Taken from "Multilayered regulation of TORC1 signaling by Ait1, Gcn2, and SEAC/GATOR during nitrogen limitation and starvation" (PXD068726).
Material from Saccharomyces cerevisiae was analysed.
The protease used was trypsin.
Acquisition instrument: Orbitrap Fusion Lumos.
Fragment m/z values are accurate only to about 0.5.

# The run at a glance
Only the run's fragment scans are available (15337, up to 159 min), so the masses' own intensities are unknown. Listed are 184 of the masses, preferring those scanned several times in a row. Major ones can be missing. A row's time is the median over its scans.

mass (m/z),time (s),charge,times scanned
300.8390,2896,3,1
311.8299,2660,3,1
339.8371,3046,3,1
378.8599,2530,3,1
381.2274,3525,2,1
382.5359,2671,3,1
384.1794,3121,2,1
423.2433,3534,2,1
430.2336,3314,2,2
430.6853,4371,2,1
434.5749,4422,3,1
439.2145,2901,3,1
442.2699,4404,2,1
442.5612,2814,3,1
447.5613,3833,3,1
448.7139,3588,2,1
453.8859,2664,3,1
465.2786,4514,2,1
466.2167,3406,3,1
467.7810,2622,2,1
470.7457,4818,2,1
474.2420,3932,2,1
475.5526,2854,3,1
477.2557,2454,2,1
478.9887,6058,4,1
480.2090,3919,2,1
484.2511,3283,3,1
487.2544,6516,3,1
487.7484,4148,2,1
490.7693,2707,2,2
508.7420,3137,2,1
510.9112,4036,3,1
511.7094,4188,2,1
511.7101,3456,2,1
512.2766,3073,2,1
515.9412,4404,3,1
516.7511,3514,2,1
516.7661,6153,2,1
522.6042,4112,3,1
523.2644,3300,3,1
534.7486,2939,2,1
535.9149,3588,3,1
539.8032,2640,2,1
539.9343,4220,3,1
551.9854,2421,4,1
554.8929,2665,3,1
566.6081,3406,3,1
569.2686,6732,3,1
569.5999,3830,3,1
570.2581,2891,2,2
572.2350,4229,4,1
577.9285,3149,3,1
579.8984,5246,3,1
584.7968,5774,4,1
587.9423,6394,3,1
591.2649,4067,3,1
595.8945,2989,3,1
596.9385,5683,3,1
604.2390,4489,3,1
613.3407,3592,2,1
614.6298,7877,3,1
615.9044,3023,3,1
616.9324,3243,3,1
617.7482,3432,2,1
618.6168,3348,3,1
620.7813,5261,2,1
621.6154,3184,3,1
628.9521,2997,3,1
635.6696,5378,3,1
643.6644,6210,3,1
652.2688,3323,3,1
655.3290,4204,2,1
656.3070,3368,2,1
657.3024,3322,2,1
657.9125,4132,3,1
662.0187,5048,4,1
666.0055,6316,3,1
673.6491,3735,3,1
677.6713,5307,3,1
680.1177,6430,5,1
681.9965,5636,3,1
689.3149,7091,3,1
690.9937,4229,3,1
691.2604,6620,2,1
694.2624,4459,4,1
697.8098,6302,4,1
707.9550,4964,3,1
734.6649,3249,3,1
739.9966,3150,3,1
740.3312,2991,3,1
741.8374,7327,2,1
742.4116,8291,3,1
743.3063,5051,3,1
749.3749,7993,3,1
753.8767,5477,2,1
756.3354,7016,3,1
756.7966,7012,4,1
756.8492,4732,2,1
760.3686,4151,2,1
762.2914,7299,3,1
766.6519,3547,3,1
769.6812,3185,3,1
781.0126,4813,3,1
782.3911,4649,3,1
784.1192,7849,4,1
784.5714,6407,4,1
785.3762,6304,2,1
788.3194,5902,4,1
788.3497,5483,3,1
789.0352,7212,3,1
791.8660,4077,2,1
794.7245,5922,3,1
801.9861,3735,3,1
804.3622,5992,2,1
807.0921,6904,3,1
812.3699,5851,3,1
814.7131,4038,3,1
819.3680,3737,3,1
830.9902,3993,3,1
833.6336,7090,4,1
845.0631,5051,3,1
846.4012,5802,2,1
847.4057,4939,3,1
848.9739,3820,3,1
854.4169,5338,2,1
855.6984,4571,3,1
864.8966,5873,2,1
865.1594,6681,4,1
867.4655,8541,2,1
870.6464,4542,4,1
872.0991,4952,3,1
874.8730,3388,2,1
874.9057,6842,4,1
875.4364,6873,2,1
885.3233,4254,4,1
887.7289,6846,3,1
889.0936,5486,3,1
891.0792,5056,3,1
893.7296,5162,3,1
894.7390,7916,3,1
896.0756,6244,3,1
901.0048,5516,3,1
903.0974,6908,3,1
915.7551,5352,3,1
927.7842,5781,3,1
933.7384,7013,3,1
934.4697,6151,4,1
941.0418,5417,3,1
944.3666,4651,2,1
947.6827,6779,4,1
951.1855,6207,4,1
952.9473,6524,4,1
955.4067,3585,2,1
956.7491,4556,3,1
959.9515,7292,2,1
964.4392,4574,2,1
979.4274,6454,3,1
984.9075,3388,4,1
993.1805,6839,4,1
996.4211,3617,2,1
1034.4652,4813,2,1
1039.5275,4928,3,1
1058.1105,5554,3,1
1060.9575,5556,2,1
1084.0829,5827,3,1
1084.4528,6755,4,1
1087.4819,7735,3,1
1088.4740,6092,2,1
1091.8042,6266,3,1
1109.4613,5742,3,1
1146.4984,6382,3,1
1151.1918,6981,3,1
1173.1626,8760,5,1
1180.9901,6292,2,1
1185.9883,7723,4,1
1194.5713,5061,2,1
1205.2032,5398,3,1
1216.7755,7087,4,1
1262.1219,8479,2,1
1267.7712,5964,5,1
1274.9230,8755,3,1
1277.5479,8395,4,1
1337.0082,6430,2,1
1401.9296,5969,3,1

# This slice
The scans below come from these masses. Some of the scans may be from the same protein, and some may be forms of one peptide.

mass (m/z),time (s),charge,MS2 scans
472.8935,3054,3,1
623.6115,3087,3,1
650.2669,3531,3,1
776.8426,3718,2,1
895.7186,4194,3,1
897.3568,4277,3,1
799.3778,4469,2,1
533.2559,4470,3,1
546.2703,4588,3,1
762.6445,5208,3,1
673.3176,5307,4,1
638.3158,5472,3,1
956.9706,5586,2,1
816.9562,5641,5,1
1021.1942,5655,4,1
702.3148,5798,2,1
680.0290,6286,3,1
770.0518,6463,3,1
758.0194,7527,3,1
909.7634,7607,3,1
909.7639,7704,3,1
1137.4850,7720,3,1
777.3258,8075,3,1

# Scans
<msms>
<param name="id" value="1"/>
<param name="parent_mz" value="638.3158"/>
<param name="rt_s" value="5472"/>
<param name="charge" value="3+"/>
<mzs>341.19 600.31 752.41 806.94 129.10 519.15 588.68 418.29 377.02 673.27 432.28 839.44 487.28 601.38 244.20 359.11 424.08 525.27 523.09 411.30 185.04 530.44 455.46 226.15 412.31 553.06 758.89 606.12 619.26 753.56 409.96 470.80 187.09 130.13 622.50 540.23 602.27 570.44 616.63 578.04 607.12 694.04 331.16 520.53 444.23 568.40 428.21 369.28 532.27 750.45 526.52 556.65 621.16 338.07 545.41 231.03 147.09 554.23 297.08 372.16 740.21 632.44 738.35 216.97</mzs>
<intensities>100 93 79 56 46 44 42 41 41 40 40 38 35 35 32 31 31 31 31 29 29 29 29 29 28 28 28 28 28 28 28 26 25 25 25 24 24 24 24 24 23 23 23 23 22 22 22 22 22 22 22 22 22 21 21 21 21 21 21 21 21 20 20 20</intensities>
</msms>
Fragment assignments: 129.10 is y1-18 | 147.09 is y1 | 226.15 is y2-18 | 231.03 is b2 | 244.20 is y2 | 341.19 is y3 | 432.28 is b8-98(2+) | 444.23 is b4 | 525.27 is y10(2+) | 532.27 is b10-98(2+) | 568.40 is y5 | 600.31 is b5 | 601.38 is b5 isotope | 632.44 is precursor-18(3+) | 673.27 is b12(2+) | 752.41 is y7 | 753.56 is y7 isotope | 839.44 is y8
Call: DDNVRPS[Phospho]PISPSINPPK 98%

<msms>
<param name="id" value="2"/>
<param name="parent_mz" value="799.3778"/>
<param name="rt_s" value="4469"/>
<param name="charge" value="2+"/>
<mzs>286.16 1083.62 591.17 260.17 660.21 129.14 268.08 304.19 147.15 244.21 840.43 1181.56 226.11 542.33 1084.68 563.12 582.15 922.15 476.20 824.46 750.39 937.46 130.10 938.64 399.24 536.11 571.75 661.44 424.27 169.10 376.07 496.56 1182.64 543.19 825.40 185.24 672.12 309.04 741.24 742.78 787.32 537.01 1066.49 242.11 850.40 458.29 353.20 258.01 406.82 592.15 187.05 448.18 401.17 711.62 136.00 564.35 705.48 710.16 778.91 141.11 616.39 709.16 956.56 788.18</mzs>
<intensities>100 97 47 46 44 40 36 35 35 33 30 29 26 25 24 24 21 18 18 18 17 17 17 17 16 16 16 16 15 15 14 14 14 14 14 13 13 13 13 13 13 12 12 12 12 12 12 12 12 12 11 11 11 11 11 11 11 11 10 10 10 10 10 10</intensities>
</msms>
Fragment assignments: 129.14 is y1-18 | 147.15 is y1 | 242.11 is y2-18 | 260.17 is y2 | 286.16 is b3-18 | 304.19 is b3 | 399.24 is b4-18 | 458.29 is y4-18 | 476.20 is y4 | 563.12 is y5 | 591.17 is y10(2+) | 660.21 is y6 | 750.39 is precursor-98(2+) | 840.43 is b8-98 | 937.46 is b9-98 | 956.56 is y8 | 1066.49 is y9-18 | 1083.62 is y10-98 | 1181.56 is y10 | 1182.64 is y10 isotope
Call: DSTIPKES[Phospho]PSTDLK 98%

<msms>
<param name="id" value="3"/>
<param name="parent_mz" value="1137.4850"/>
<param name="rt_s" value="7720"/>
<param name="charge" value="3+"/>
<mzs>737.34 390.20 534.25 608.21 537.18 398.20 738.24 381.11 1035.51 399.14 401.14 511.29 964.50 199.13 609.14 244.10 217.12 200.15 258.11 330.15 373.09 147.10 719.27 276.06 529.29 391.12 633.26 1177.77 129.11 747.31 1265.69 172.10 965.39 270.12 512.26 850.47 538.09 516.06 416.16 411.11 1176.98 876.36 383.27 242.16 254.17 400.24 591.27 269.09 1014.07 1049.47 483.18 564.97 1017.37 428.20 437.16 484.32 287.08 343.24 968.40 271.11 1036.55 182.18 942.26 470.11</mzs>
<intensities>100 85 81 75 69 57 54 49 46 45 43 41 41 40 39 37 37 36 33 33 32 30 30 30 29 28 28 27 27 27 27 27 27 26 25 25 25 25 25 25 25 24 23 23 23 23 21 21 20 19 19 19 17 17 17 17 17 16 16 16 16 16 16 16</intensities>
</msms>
Fragment assignments: 129.11 is y1-18 | 147.10 is y1 | 172.10 is a2 | 182.18 is b2-18 | 269.09 is b3-18 or y4(2+) | 270.12 is b3-17 | 276.06 is y2 | 287.08 is b3 | 390.20 is y3 | 391.12 is y3 isotope | 398.20 is b4-18 | 416.16 is b4 | 511.29 is b5-18 | 529.29 is b5 | 537.18 is y4 | 538.09 is y4 isotope | 591.27 is y5-17 | 608.21 is y5 | 609.14 is y5 isotope | 633.26 is y11(2+) | 737.34 is y6 | 738.24 is y6 isotope | 850.47 is y7 | 964.50 is y8 | 1035.51 is y9 | 1036.55 is y9 isotope | 1265.69 is y11
Call: QASELPSS[Phospho]FDVNEGDGSESEETANIEAFNEK 40%; QASELPS[Phospho]SFDVNEGDGSESEETANIEAFNEK 20%; QASELPSSFDVNEGDGS[Phospho]ESEETANIEAFNEK 15%; QASELPSSFDVNEGDGSES[Phospho]EETANIEAFNEK 15%
The site of the modification is ambiguous.

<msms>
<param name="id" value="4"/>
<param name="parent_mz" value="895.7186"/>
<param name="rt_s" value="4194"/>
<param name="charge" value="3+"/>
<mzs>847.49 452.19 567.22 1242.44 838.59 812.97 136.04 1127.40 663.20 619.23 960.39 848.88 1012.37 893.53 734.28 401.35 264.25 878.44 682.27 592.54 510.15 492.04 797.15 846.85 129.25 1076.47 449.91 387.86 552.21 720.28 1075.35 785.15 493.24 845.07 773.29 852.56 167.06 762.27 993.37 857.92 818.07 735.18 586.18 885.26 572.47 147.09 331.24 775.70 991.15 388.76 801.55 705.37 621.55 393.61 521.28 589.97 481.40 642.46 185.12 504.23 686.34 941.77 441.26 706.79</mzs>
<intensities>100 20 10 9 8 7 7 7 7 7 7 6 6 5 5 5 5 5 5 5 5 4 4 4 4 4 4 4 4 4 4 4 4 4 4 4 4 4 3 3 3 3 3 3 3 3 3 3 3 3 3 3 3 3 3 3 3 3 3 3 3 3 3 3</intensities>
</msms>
Fragment assignments: 147.09 is y1 | 331.24 is y3 | 441.26 is b4 | 449.91 is b9-98(2+) | 619.23 is y6 | 705.37 is b6 | 720.28 is y7 | 773.29 is b14(2+) | 801.55 is b8-98 | 846.85 is b15(2+) | 878.44 is y9 | 893.53 is y18-98(2+) | 993.37 is y10 | 1076.47 is b10-17 | 1242.44 is b11-18
Call: NPTKS[Phospho]PPPPPS[Phospho]PSTM[Oxidation]DTGTSNSPSK 70%; NPTKS[Phospho]PPPPPSPS[Phospho]TM[Oxidation]DTGTSNSPSK 10%; NPT[Phospho]KSPPPPPS[Phospho]PSTM[Oxidation]DTGTSNSPSK 10%
The site of the modification is ambiguous.

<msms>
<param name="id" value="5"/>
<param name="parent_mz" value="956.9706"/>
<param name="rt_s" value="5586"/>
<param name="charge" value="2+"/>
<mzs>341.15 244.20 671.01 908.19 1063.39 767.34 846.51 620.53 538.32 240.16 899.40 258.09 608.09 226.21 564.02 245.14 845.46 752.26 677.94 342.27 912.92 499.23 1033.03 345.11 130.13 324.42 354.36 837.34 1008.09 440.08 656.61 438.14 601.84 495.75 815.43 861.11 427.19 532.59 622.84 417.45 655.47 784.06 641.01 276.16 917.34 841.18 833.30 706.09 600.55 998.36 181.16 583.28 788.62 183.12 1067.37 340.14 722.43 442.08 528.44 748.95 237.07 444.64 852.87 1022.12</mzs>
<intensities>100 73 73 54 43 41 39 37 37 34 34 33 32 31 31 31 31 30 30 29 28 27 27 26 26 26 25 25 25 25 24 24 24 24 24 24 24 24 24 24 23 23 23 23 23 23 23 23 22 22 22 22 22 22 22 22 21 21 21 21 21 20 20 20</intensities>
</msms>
Same neutral mass as scan 1, in a different charge state, but 2 min later. A modification may sit on another residue here, which would move the fragments between the two sites. The peaks in common include that scan's y2, y3 and y7.
Fragment assignments: 130.13 is y1-17 | 226.21 is y2-18 | 244.20 is y2 | 341.15 is y3 | 345.11 is b3 | 427.19 is b4-17 | 438.14 is y4-17 | 583.28 is b5-17 | 655.47 is y6 | 752.26 is y7 | 767.34 is b7-17 | 899.40 is y16(2+) | 908.19 is precursor-98(2+) | 1063.39 is b10-98
Call: DDNVRPSPIS[Phospho]PSINPPK 90%; DDNVRPS[Phospho]PISPSINPPK 5%
The site of the modification is ambiguous.

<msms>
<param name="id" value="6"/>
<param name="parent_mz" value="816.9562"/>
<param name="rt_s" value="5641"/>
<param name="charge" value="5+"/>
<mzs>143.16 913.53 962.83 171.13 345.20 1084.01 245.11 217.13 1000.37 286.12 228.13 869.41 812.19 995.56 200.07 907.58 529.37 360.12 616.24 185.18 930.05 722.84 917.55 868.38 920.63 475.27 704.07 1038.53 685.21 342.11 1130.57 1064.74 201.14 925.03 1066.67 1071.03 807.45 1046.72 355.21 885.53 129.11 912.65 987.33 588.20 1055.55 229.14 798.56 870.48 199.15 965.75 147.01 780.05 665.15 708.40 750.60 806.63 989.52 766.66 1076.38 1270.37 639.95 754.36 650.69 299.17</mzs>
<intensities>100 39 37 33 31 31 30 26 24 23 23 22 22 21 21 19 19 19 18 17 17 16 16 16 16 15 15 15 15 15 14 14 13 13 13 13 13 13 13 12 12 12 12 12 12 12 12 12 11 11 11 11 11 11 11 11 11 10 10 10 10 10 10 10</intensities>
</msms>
Fragment assignments: 129.11 is y1-18 | 143.16 is a2 | 147.01 is y1 | 171.13 is b2 | 286.12 is b3 | 345.20 is y3 | 529.37 is y5 | 616.24 is y6 | 639.95 is y13(2+) | 708.40 is y14(2+) | 722.84 is y21(3+) or b13-98(2+) | 869.41 is y9 | 870.48 is y9 isotope | 989.52 is y10-17 | 1270.37 is y24(2+)
Call: GIDEDDLNLNFT[Phospho]DDEEGHDNVNNHSQGHGPVSPSPTK 80%; GIDEDDLNLNFTDDEEGHDNVNNHS[Phospho]QGHGPVSPSPTK 10%
The site of the modification is ambiguous.

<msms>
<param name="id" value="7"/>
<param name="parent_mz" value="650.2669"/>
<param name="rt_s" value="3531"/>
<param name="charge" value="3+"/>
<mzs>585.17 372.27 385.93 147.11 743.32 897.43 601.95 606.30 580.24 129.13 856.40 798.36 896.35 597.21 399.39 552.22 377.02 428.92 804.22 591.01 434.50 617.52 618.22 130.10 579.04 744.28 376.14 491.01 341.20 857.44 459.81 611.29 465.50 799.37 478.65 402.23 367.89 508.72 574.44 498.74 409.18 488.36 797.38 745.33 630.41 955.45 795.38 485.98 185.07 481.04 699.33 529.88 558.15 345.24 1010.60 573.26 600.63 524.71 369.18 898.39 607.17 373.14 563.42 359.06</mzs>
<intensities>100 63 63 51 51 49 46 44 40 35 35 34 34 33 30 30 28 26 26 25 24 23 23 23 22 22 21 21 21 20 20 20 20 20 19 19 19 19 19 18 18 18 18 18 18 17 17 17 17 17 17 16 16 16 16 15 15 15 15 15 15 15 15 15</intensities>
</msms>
Fragment assignments: 129.13 is a1 or y1-18 | 147.11 is y1 | 372.27 is y6(2+) | 376.14 is y3 | 399.39 is b7-98(2+) | 428.92 is y7(2+) | 478.65 is y8(2+) | 601.95 is b15(3+) | 606.30 is y5 | 607.17 is y5 isotope | 611.29 is y10(2+) | 630.41 is b6-98 | 743.32 is y6 | 744.28 is y6 isotope | 795.38 is b14-98(2+) | 797.38 is b7-98 or y14-18(2+) | 856.40 is y7 | 857.44 is y7 isotope | 896.35 is b8-98 or y15(2+) | 955.45 is y8
Call: RT[Phospho]SSTDS[Phospho]VVIHDDNDK 40%; RTSS[Phospho]TDS[Phospho]VVIHDDNDK 30%; RTSST[Phospho]DS[Phospho]VVIHDDNDK 15%; RTS[Phospho]STDS[Phospho]VVIHDDNDK 5%
The site of the modification is ambiguous.

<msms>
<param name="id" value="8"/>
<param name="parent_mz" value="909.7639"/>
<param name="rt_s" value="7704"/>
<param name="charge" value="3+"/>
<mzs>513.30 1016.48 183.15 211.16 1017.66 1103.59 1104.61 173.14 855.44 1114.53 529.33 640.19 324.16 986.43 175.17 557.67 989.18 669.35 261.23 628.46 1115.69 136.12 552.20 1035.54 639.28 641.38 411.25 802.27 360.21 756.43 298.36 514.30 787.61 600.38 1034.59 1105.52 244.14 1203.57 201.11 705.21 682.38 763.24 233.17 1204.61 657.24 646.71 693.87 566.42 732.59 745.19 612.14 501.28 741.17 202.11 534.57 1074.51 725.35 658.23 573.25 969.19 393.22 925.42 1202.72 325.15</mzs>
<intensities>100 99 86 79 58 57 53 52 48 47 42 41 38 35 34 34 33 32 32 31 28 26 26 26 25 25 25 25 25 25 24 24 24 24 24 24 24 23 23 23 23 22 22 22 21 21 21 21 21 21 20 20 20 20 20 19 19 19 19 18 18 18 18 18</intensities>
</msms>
Fragment assignments: 136.12 is Y immonium | 175.17 is y1 | 513.30 is y4 | 514.30 is y4 isotope | 529.33 is b5-18 | 600.38 is y5 | 657.24 is b6-18 | 669.35 is y6-98 | 756.43 is y7-98 | 763.24 is y13(2+) | 1016.48 is y9-98 | 1103.59 is y10-98 | 1114.53 is y9 | 1115.69 is y9 isotope | 1203.57 is b11 | 1204.61 is b11 isotope
Call: [Acetyl]-STDNSQKDEGVPLLSPYSS[Phospho]SPQLR 50%; [Acetyl]-STDNSQKDEGVPLLSPYSSS[Phospho]PQLR 25%; [Acetyl]-STDNSQKDEGVPLLSPYS[Phospho]SSPQLR 10%
The site of the modification is ambiguous.

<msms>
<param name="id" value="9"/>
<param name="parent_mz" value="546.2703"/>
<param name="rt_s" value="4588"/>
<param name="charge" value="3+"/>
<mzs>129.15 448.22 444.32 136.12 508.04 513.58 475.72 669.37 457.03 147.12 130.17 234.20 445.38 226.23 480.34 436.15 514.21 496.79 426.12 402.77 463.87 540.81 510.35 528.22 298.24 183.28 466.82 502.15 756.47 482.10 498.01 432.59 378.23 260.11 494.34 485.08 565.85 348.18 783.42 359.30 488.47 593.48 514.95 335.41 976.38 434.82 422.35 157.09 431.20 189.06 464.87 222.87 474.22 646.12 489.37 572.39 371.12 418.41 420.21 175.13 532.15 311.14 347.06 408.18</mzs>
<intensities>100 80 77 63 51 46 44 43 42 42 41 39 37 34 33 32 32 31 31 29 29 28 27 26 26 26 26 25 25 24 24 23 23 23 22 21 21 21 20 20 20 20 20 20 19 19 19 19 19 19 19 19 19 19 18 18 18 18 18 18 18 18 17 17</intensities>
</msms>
Fragment assignments: 129.15 is y1-18 | 136.12 is Y immonium | 147.12 is y1 | 222.87 is y4(2+) | 234.20 is y2 | 260.11 is b2 | 335.41 is y6(2+) | 347.06 is y3 | 436.15 is b12-98(3+) or b8-98(2+) | 444.32 is y4 | 485.08 is b8(2+) | 513.58 is precursor-98(3+) | 572.39 is y5 | 646.12 is b11(2+) | 669.37 is y6 | 756.47 is y7 | 783.42 is b7-98 | 976.38 is y9
Call: KMS[Phospho]FSGYSPKPISK 60%; KMSFS[Phospho]GYSPKPISK 25%; KMSFSGY[Phospho]SPKPISK 5%; KMSFSGYS[Phospho]PKPISK 5%
The site of the modification is ambiguous.

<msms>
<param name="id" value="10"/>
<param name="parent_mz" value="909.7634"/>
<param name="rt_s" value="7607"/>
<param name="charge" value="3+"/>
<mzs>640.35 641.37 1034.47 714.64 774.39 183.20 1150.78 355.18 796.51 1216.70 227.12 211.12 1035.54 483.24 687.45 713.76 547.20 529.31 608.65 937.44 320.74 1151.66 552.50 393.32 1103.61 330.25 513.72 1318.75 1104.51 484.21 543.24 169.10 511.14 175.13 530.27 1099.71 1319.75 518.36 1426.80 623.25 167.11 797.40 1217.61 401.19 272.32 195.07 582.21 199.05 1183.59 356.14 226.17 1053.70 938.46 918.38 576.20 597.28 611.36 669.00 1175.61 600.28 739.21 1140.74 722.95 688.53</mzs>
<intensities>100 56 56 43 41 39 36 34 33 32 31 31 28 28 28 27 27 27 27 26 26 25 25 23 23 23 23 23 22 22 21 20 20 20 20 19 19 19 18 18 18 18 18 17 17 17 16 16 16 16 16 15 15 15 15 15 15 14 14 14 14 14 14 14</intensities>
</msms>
Fragment assignments: 175.13 is y1 | 547.20 is b5 | 552.50 is y10-98(2+) or b10(2+) | 600.28 is y5 | 687.45 is y6 | 688.53 is y6 isotope | 714.64 is y12(2+) | 774.39 is y7 | 918.38 is b8 | 937.44 is y8 | 938.46 is y8 isotope | 1034.47 is y9 | 1035.54 is y9 isotope | 1103.61 is y10-98 | 1216.70 is y11-98 | 1217.61 is y11-98 isotope | 1426.80 is y13-98
Call: [Acetyl]-STDNSQKDEGVPLLS[Phospho]PYSSSPQLR 99%

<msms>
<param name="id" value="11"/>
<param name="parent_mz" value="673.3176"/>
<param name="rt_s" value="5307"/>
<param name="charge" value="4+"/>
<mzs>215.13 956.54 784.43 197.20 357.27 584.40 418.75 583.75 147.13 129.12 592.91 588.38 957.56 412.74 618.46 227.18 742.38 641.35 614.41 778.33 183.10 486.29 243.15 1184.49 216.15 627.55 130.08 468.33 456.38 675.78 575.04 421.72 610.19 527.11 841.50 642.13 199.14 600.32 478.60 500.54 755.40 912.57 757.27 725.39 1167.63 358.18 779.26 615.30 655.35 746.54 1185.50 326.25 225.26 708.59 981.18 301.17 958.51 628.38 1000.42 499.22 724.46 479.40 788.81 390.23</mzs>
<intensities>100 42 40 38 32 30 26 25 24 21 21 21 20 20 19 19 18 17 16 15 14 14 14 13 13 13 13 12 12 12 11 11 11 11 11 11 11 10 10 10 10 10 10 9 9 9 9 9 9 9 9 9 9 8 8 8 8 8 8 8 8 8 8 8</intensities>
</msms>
Fragment assignments: 129.12 is y1-18 | 147.13 is y1 | 215.13 is a2 | 243.15 is b2 | 357.27 is y3 | 358.18 is y3 isotope | 468.33 is y4-18 | 486.29 is y4 | 614.41 is y5 | 618.46 is y11-98(2+) | 724.46 is y6-18 | 742.38 is y6 | 784.43 is y19(3+) | 841.50 is y7 | 912.57 is y16-98(2+) | 956.54 is y8 | 957.56 is y8 isotope | 981.18 is y17-98(2+)
Call: ELPEYHTEENDS[Phospho]PIDVQKEPIK 85%; ELPEYHT[Phospho]EENDSPIDVQKEPIK 10%
The site of the modification is ambiguous.

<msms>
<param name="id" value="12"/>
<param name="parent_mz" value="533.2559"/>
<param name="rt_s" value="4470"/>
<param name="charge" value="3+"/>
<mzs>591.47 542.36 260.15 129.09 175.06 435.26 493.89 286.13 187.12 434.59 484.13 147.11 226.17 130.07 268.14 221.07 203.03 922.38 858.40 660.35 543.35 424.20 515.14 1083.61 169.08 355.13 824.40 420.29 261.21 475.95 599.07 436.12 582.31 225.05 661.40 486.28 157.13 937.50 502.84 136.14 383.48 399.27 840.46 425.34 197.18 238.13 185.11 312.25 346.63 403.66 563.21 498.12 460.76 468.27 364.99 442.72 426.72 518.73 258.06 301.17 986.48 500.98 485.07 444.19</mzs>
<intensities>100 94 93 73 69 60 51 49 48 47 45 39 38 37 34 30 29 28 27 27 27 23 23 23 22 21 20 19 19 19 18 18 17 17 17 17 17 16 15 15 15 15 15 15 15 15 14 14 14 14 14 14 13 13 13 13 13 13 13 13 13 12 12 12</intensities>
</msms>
The same neutral mass as scan 2, at another charge and at about the same time. The peaks in common include scan 2's y1, y2, y5, y6 and y10(2+).
Fragment assignments: 129.09 is y1-18 | 147.11 is y1 | 175.06 is a2 | 185.11 is b2-18 | 203.03 is b2 | 260.15 is y2 | 286.13 is b3-18 | 399.27 is b4-18 | 486.28 is a5 | 493.89 is y9-98(2+) | 500.98 is precursor-98(3+) | 542.36 is y10-98(2+) or y9(2+) | 563.21 is y5 | 591.47 is y10(2+) | 599.07 is y11-98(2+) | 660.35 is y6 | 840.46 is b8-98 | 858.40 is y8-98 | 937.50 is b9-98 | 986.48 is y9-98 | 1083.61 is y10-98
Call: DSTIPKES[Phospho]PSTDLK 98%

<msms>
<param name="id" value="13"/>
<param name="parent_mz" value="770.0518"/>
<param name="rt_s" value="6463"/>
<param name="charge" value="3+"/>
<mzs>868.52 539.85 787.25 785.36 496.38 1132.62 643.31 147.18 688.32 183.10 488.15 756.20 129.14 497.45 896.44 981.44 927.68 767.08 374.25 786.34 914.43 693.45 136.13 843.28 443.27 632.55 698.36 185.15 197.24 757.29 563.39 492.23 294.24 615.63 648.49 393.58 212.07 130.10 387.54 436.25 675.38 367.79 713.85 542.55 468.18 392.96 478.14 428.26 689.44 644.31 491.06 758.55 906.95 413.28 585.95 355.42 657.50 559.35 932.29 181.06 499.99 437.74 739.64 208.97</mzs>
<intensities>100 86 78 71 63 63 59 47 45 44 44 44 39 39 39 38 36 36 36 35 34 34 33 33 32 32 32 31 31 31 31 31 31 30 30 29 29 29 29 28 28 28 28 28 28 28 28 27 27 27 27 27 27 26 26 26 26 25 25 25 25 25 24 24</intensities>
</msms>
Fragment assignments: 129.14 is y1-18 | 147.18 is y1 | 374.25 is y3 | 468.18 is a5 | 478.14 is b5-18 | 488.15 is y4 | 496.38 is b5 | 615.63 is b12(2+) | 643.31 is b6 | 644.31 is b6 isotope | 688.32 is y6 | 713.85 is b14-98(2+) | 756.20 is b7 | 785.36 is y7 | 786.34 is y7 isotope | 843.28 is b8 | 868.52 is y8-98 | 906.95 is y16(2+) | 981.44 is y9-98 | 1132.62 is b11
Call: VTSHAFISSSDPIT[Phospho]PSINNLK 90%

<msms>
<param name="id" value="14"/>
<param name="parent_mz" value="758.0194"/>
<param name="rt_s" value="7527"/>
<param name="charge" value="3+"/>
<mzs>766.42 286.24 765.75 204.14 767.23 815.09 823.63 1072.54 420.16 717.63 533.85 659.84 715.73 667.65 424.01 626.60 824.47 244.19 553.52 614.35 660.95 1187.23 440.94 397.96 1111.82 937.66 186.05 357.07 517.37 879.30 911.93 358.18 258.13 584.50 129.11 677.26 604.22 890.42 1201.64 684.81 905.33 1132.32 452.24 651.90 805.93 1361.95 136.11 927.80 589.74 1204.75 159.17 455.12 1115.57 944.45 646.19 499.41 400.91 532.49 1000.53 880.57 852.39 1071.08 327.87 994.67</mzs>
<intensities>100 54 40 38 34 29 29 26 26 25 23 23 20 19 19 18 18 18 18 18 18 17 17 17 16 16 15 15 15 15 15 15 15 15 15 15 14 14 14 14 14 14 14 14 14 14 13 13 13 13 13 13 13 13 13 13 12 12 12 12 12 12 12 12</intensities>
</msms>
Fragment assignments: 129.11 is y1-18 | 186.05 is y2-18 | 204.14 is y2 | 258.13 is a3 | 286.24 is b3 | 420.16 is y4 | 553.52 is y10-98(2+) | 604.22 is y6 | 651.90 is y11(2+) | 659.84 is y12-98(2+) | 717.63 is y13-98(2+) | 766.42 is y13(2+) | 815.09 is y14(2+) | 823.63 is y15-98(2+) | 944.45 is y17-98(2+)
Call: DGLLEDPDNVS[Phospho]FREALSEGK via the M+1 peak 80%; DGLLEDPDNVSFREALS[Phospho]EGK via the M+1 peak 15%
The site of the modification is ambiguous.

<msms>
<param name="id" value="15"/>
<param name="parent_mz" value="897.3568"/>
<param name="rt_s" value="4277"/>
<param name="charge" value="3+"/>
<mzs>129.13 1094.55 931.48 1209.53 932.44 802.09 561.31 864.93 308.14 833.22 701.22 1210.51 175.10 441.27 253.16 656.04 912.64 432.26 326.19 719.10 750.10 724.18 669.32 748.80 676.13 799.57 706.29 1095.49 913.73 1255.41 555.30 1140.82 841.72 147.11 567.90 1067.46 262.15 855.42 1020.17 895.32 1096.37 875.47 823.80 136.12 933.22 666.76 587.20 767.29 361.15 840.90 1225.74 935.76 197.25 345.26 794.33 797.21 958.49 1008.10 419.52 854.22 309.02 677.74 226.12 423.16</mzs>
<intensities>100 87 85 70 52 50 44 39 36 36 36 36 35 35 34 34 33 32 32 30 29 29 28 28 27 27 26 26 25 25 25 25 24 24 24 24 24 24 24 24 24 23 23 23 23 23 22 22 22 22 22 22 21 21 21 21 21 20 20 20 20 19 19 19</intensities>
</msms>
Fragment assignments: 136.12 is Y immonium | 175.10 is y1 | 262.15 is y2 | 308.14 is b3-18 | 326.19 is b3 | 361.15 is y3 | 423.16 is b4-18 | 432.26 is y4 | 441.27 is b4 | 555.30 is b5 | 561.31 is y5 | 656.04 is y17(3+) | 669.32 is b6 | 676.13 is y6 | 750.10 is b14(2+) | 797.21 is b8 | 833.22 is y14(2+) | 840.90 is y15-98(2+) | 864.93 is precursor-98(3+) | 895.32 is b9-17 | 931.48 is y9-98 | 932.44 is y9-98 isotope | 1008.10 is b18(2+) | 1094.55 is y10-98 | 1095.49 is y10-98 isotope | 1209.53 is y11-98 or b23-98(2+) | 1255.41 is b12
Call: GMHDNNGADLDDKDYGS[Phospho]EDEAVSR 99%

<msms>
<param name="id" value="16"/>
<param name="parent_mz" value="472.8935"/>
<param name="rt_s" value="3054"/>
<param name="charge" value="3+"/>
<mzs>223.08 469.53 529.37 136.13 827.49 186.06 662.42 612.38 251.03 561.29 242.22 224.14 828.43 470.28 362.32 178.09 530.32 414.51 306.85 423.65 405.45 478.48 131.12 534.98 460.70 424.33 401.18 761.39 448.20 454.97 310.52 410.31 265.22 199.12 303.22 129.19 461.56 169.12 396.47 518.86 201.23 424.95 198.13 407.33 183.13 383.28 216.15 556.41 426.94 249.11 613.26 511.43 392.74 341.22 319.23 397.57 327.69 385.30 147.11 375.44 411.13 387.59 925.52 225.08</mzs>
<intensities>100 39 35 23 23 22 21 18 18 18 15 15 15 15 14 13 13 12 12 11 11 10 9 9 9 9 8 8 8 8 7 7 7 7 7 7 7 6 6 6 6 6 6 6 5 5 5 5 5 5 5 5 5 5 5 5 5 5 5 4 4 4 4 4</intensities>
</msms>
Fragment assignments: -
Call: unknown

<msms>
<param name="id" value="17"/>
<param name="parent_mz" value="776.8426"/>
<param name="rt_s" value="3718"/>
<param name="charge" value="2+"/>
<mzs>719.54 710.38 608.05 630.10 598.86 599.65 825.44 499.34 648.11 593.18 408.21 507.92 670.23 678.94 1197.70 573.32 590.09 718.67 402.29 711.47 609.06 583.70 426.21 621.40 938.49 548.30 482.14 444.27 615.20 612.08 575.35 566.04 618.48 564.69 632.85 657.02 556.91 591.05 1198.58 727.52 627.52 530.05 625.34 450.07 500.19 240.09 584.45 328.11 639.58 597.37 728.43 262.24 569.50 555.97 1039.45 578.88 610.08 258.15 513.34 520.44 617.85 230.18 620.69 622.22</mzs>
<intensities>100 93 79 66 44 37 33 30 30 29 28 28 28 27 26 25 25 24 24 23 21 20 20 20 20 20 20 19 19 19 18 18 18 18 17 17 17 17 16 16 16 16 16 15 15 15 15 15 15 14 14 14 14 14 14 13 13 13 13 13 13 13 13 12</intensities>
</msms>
Fragment assignments: 230.18 is a2 | 240.09 is b2-18 | 258.15 is b2 | 262.24 is y2 | 328.11 is b3-17 | 444.27 is y4-98 | 499.34 is b5-18 | 569.50 is y9(2+) | 573.32 is y5-98 | 630.10 is b6 | 710.38 is y6-98 | 711.47 is y6-98 isotope | 825.44 is y7-98 | 938.49 is y8-98 | 1039.45 is y9-98 | 1197.70 is y11-98 | 1198.58 is y11-98 isotope
Call: QESATLDHES[Phospho]ISR 65%; QESATLDHESIS[Phospho]R 30%
The site of the modification is ambiguous.

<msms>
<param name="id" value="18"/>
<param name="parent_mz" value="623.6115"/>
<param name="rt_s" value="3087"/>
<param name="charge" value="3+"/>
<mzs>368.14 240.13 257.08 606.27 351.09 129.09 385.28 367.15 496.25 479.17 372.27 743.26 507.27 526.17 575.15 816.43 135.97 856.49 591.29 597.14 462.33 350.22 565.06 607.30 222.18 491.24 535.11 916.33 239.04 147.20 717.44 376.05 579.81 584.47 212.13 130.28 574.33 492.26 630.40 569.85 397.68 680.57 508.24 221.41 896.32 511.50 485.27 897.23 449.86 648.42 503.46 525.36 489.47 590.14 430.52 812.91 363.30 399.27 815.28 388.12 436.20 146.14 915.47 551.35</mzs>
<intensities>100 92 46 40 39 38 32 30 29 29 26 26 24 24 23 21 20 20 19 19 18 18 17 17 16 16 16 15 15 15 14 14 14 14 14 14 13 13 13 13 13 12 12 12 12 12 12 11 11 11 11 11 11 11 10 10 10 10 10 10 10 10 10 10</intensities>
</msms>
Fragment assignments: 129.09 is a1 or y1-18 | 147.20 is y1 | 240.13 is b2-98 | 257.08 is b4(2+) | 376.05 is y3 | 491.24 is y4 | 507.27 is b9(2+) | 591.29 is precursor-98(3+) | 606.27 is y5 | 607.30 is y5 isotope | 630.40 is b6-98 | 743.26 is y6 | 812.91 is b15-98(2+) | 815.28 is b7 | 816.43 is b8-98 | 856.49 is y7 | 915.47 is b9-98
Call: RT[Phospho]SSTDSVVIHDDNDK 85%; RTSSTDS[Phospho]VVIHDDNDK 5%
The site of the modification is ambiguous.

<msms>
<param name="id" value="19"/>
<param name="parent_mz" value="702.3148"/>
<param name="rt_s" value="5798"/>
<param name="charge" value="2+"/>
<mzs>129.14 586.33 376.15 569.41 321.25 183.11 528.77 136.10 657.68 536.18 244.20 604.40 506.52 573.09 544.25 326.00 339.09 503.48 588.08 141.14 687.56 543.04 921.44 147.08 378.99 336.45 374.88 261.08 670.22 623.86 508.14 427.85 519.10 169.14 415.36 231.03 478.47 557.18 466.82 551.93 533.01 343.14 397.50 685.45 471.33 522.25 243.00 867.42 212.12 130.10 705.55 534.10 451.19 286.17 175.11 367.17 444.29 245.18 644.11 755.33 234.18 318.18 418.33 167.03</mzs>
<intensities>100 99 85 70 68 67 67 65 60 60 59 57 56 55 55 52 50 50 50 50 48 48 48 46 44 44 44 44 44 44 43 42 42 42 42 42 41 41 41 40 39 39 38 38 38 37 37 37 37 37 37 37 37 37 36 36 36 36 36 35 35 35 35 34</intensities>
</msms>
Fragment assignments: 147.08 is y1 | 261.08 is y2 | 286.17 is b3-98 | 376.15 is y3 | 586.33 is y5 | 921.44 is y8
Call: ES[Phospho]SVSFTPIDNK 65%; ESS[Phospho]VSFTPIDNK 30%
The site of the modification is ambiguous.

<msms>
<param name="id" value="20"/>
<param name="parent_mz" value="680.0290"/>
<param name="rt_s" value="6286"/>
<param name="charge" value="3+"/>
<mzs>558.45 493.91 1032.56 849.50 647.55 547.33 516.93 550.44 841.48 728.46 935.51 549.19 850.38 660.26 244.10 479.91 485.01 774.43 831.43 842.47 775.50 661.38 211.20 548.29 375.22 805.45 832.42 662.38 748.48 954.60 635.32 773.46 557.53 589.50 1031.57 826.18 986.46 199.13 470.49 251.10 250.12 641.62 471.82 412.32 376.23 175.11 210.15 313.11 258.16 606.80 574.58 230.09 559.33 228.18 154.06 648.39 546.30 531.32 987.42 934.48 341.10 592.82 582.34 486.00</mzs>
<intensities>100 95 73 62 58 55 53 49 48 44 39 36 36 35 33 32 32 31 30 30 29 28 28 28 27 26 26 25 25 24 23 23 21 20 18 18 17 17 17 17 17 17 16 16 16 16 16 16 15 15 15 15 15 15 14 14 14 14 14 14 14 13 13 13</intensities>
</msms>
Fragment assignments: 210.15 is b2-18 | 211.20 is b2-17 | 228.18 is b2 | 244.10 is y2 | 313.11 is y3-98 | 412.32 is y4-98 | 470.49 is y8(2+) | 493.91 is b8(2+) | 546.30 is y10-98(2+) | 550.44 is b9(2+) | 606.80 is b10(2+) | 635.32 is b5 | 647.55 is precursor-98(3+) | 728.46 is y7-98 | 748.48 is b6 | 805.45 is b14-18(2+) | 826.18 is y7 | 831.43 is b7-18 | 849.50 is b7 | 850.38 is b7 isotope | 954.60 is y9-98 | 986.46 is b8
Call: ARPFYLTHLITQSVS[Phospho]PK 75%; ARPFYLTHLIT[Phospho]QSVSPK 15%; ARPFYLTHLITQS[Phospho]VSPK 5%
The site of the modification is ambiguous.

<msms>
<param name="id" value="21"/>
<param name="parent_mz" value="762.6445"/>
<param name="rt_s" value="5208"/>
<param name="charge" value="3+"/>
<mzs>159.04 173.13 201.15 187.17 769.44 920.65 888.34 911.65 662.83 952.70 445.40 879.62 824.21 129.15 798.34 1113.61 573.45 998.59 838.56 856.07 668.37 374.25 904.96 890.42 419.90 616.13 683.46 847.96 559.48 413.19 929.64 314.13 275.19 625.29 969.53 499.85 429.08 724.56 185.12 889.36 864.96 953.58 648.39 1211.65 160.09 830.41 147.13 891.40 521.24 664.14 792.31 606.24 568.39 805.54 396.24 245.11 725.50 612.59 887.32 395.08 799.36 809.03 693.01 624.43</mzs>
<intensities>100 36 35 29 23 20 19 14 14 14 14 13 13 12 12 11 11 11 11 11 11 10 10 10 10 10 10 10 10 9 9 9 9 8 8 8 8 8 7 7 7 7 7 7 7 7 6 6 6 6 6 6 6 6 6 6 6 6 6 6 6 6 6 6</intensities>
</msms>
Fragment assignments: -
Call: unknown

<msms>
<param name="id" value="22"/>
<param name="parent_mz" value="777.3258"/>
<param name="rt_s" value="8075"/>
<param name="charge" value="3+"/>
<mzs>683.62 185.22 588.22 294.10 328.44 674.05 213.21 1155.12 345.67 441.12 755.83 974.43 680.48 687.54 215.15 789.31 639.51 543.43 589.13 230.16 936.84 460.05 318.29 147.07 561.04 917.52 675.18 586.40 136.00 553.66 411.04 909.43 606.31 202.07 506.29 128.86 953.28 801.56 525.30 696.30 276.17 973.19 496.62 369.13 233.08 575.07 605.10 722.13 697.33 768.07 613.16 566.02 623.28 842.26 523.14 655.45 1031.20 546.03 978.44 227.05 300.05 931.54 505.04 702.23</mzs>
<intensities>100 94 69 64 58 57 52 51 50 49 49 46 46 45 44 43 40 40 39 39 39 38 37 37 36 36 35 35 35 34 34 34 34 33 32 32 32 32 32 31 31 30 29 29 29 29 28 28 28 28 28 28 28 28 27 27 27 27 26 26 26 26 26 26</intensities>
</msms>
Fragment assignments: -
Call: unknown

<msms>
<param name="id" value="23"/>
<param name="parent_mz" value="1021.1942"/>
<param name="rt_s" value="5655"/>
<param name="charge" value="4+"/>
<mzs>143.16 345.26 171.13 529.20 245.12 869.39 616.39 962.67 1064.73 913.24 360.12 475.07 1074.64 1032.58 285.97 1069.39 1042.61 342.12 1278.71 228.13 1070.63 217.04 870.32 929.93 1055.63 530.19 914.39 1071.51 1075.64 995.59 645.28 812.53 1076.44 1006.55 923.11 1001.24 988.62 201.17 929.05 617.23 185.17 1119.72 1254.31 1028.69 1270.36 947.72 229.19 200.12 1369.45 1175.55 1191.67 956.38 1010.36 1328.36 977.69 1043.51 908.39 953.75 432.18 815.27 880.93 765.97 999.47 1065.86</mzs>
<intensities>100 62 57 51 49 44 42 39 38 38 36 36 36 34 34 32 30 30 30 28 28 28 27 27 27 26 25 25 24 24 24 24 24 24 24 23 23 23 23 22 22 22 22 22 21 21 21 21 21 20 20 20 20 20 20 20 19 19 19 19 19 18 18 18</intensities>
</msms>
Fragment assignments: 143.16 is a2 | 171.13 is b2 | 285.97 is b3 | 345.26 is y3 | 432.18 is y4 | 529.20 is y5 | 616.39 is y6 | 617.23 is y6 isotope | 645.28 is b6 | 812.53 is y8 | 869.39 is y9 | 870.32 is y9 isotope | 929.05 is y18(2+) | 988.62 is y10-18 | 1006.55 is y10 | 1191.67 is y12 | 1270.36 is y24(2+) | 1278.71 is y13 | 1369.45 is y26-98(2+)
Call: GIDEDDLNLNFT[Phospho]DDEEGHDNVNNHSQGHGPVSPSPTK via the M+1 peak 65%; GIDEDDLNLNFTDDEEGHDNVNNHS[Phospho]QGHGPVSPSPTK via the M+1 peak 30%
The site of the modification is ambiguous.

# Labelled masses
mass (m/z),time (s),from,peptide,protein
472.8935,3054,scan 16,unknown,-
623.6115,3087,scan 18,RT[Phospho]SSTDSVVIHDDNDK (site uncertain),STU1
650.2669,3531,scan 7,RT[Phospho]SSTDS[Phospho]VVIHDDNDK (site uncertain),STU1
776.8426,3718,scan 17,QESATLDHES[Phospho]ISR (site uncertain),MNR2
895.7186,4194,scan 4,NPTKS[Phospho]PPPPPS[Phospho]PSTM[Oxidation]DTGTSNSPSK (site uncertain),VRP1
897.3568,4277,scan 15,GMHDNNGADLDDKDYGS[Phospho]EDEAVSR,SAS10
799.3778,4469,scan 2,DSTIPKES[Phospho]PSTDLK,EAF7
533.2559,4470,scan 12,DSTIPKES[Phospho]PSTDLK,EAF7
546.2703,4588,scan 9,KMS[Phospho]FSGYSPKPISK (site uncertain),ALE1
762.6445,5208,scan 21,unknown,-
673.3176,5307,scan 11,ELPEYHTEENDS[Phospho]PIDVQKEPIK (site uncertain),EAF7
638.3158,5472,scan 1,DDNVRPS[Phospho]PISPSINPPK,VRP1
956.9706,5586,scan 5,DDNVRPSPIS[Phospho]PSINPPK (site uncertain),VRP1
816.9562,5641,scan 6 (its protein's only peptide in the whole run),GIDEDDLNLNFT[Phospho]DDEEGHDNVNNHSQGHGPVSPSPTK (site uncertain),PTM1 (rests on one peptide)
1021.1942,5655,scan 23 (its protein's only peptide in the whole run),GIDEDDLNLNFT[Phospho]DDEEGHDNVNNHSQGHGPVSPSPTK via the M+1 peak (site uncertain),PTM1 (rests on one peptide)
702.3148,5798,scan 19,ES[Phospho]SVSFTPIDNK (site uncertain),STU1
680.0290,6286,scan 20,ARPFYLTHLITQSVS[Phospho]PK (site uncertain),NBP2
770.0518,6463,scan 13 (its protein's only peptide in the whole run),VTSHAFISSSDPIT[Phospho]PSINNLK,NUP170 (rests on one peptide)
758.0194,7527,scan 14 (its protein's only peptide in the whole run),DGLLEDPDNVS[Phospho]FREALSEGK via the M+1 peak (site uncertain),SSH4 (rests on one peptide)
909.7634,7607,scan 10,[Acetyl]-STDNSQKDEGVPLLS[Phospho]PYSSSPQLR,MNR2
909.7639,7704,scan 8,[Acetyl]-STDNSQKDEGVPLLSPYSS[Phospho]SPQLR (site uncertain),MNR2
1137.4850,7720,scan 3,QASELPSS[Phospho]FDVNEGDGSESEETANIEAFNEK (site uncertain),SAS10
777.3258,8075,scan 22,unknown,-

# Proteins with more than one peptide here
- Scans 1, 4 and 5: 2 peptides of Verprolin (VRP1, P37370). These scans cover residues 513-529 and 699-723 of its 817 residues.
- Scans 2, 11 and 12: 2 peptides of Chromatin modification-related protein EAF7 (EAF7, P53911). These scans cover residues 160-173 and 189-210 of its 425 residues.
- Scans 3 and 15: 2 peptides of Something about silencing protein 10 (SAS10, Q12136). These scans cover residues 298-328 and 461-484 of its 610 residues.
- Scans 7, 18 and 19: 2 peptides of Protein STU1 (STU1, P38198). These scans cover residues 999-1010 and 1057-1072 of its 1513 residues.
- Scans 8, 10 and 17: 2 peptides of Manganese resistance protein MNR2 (MNR2, P35724). These scans cover residues 2-25 and 567-579 of its 969 residues.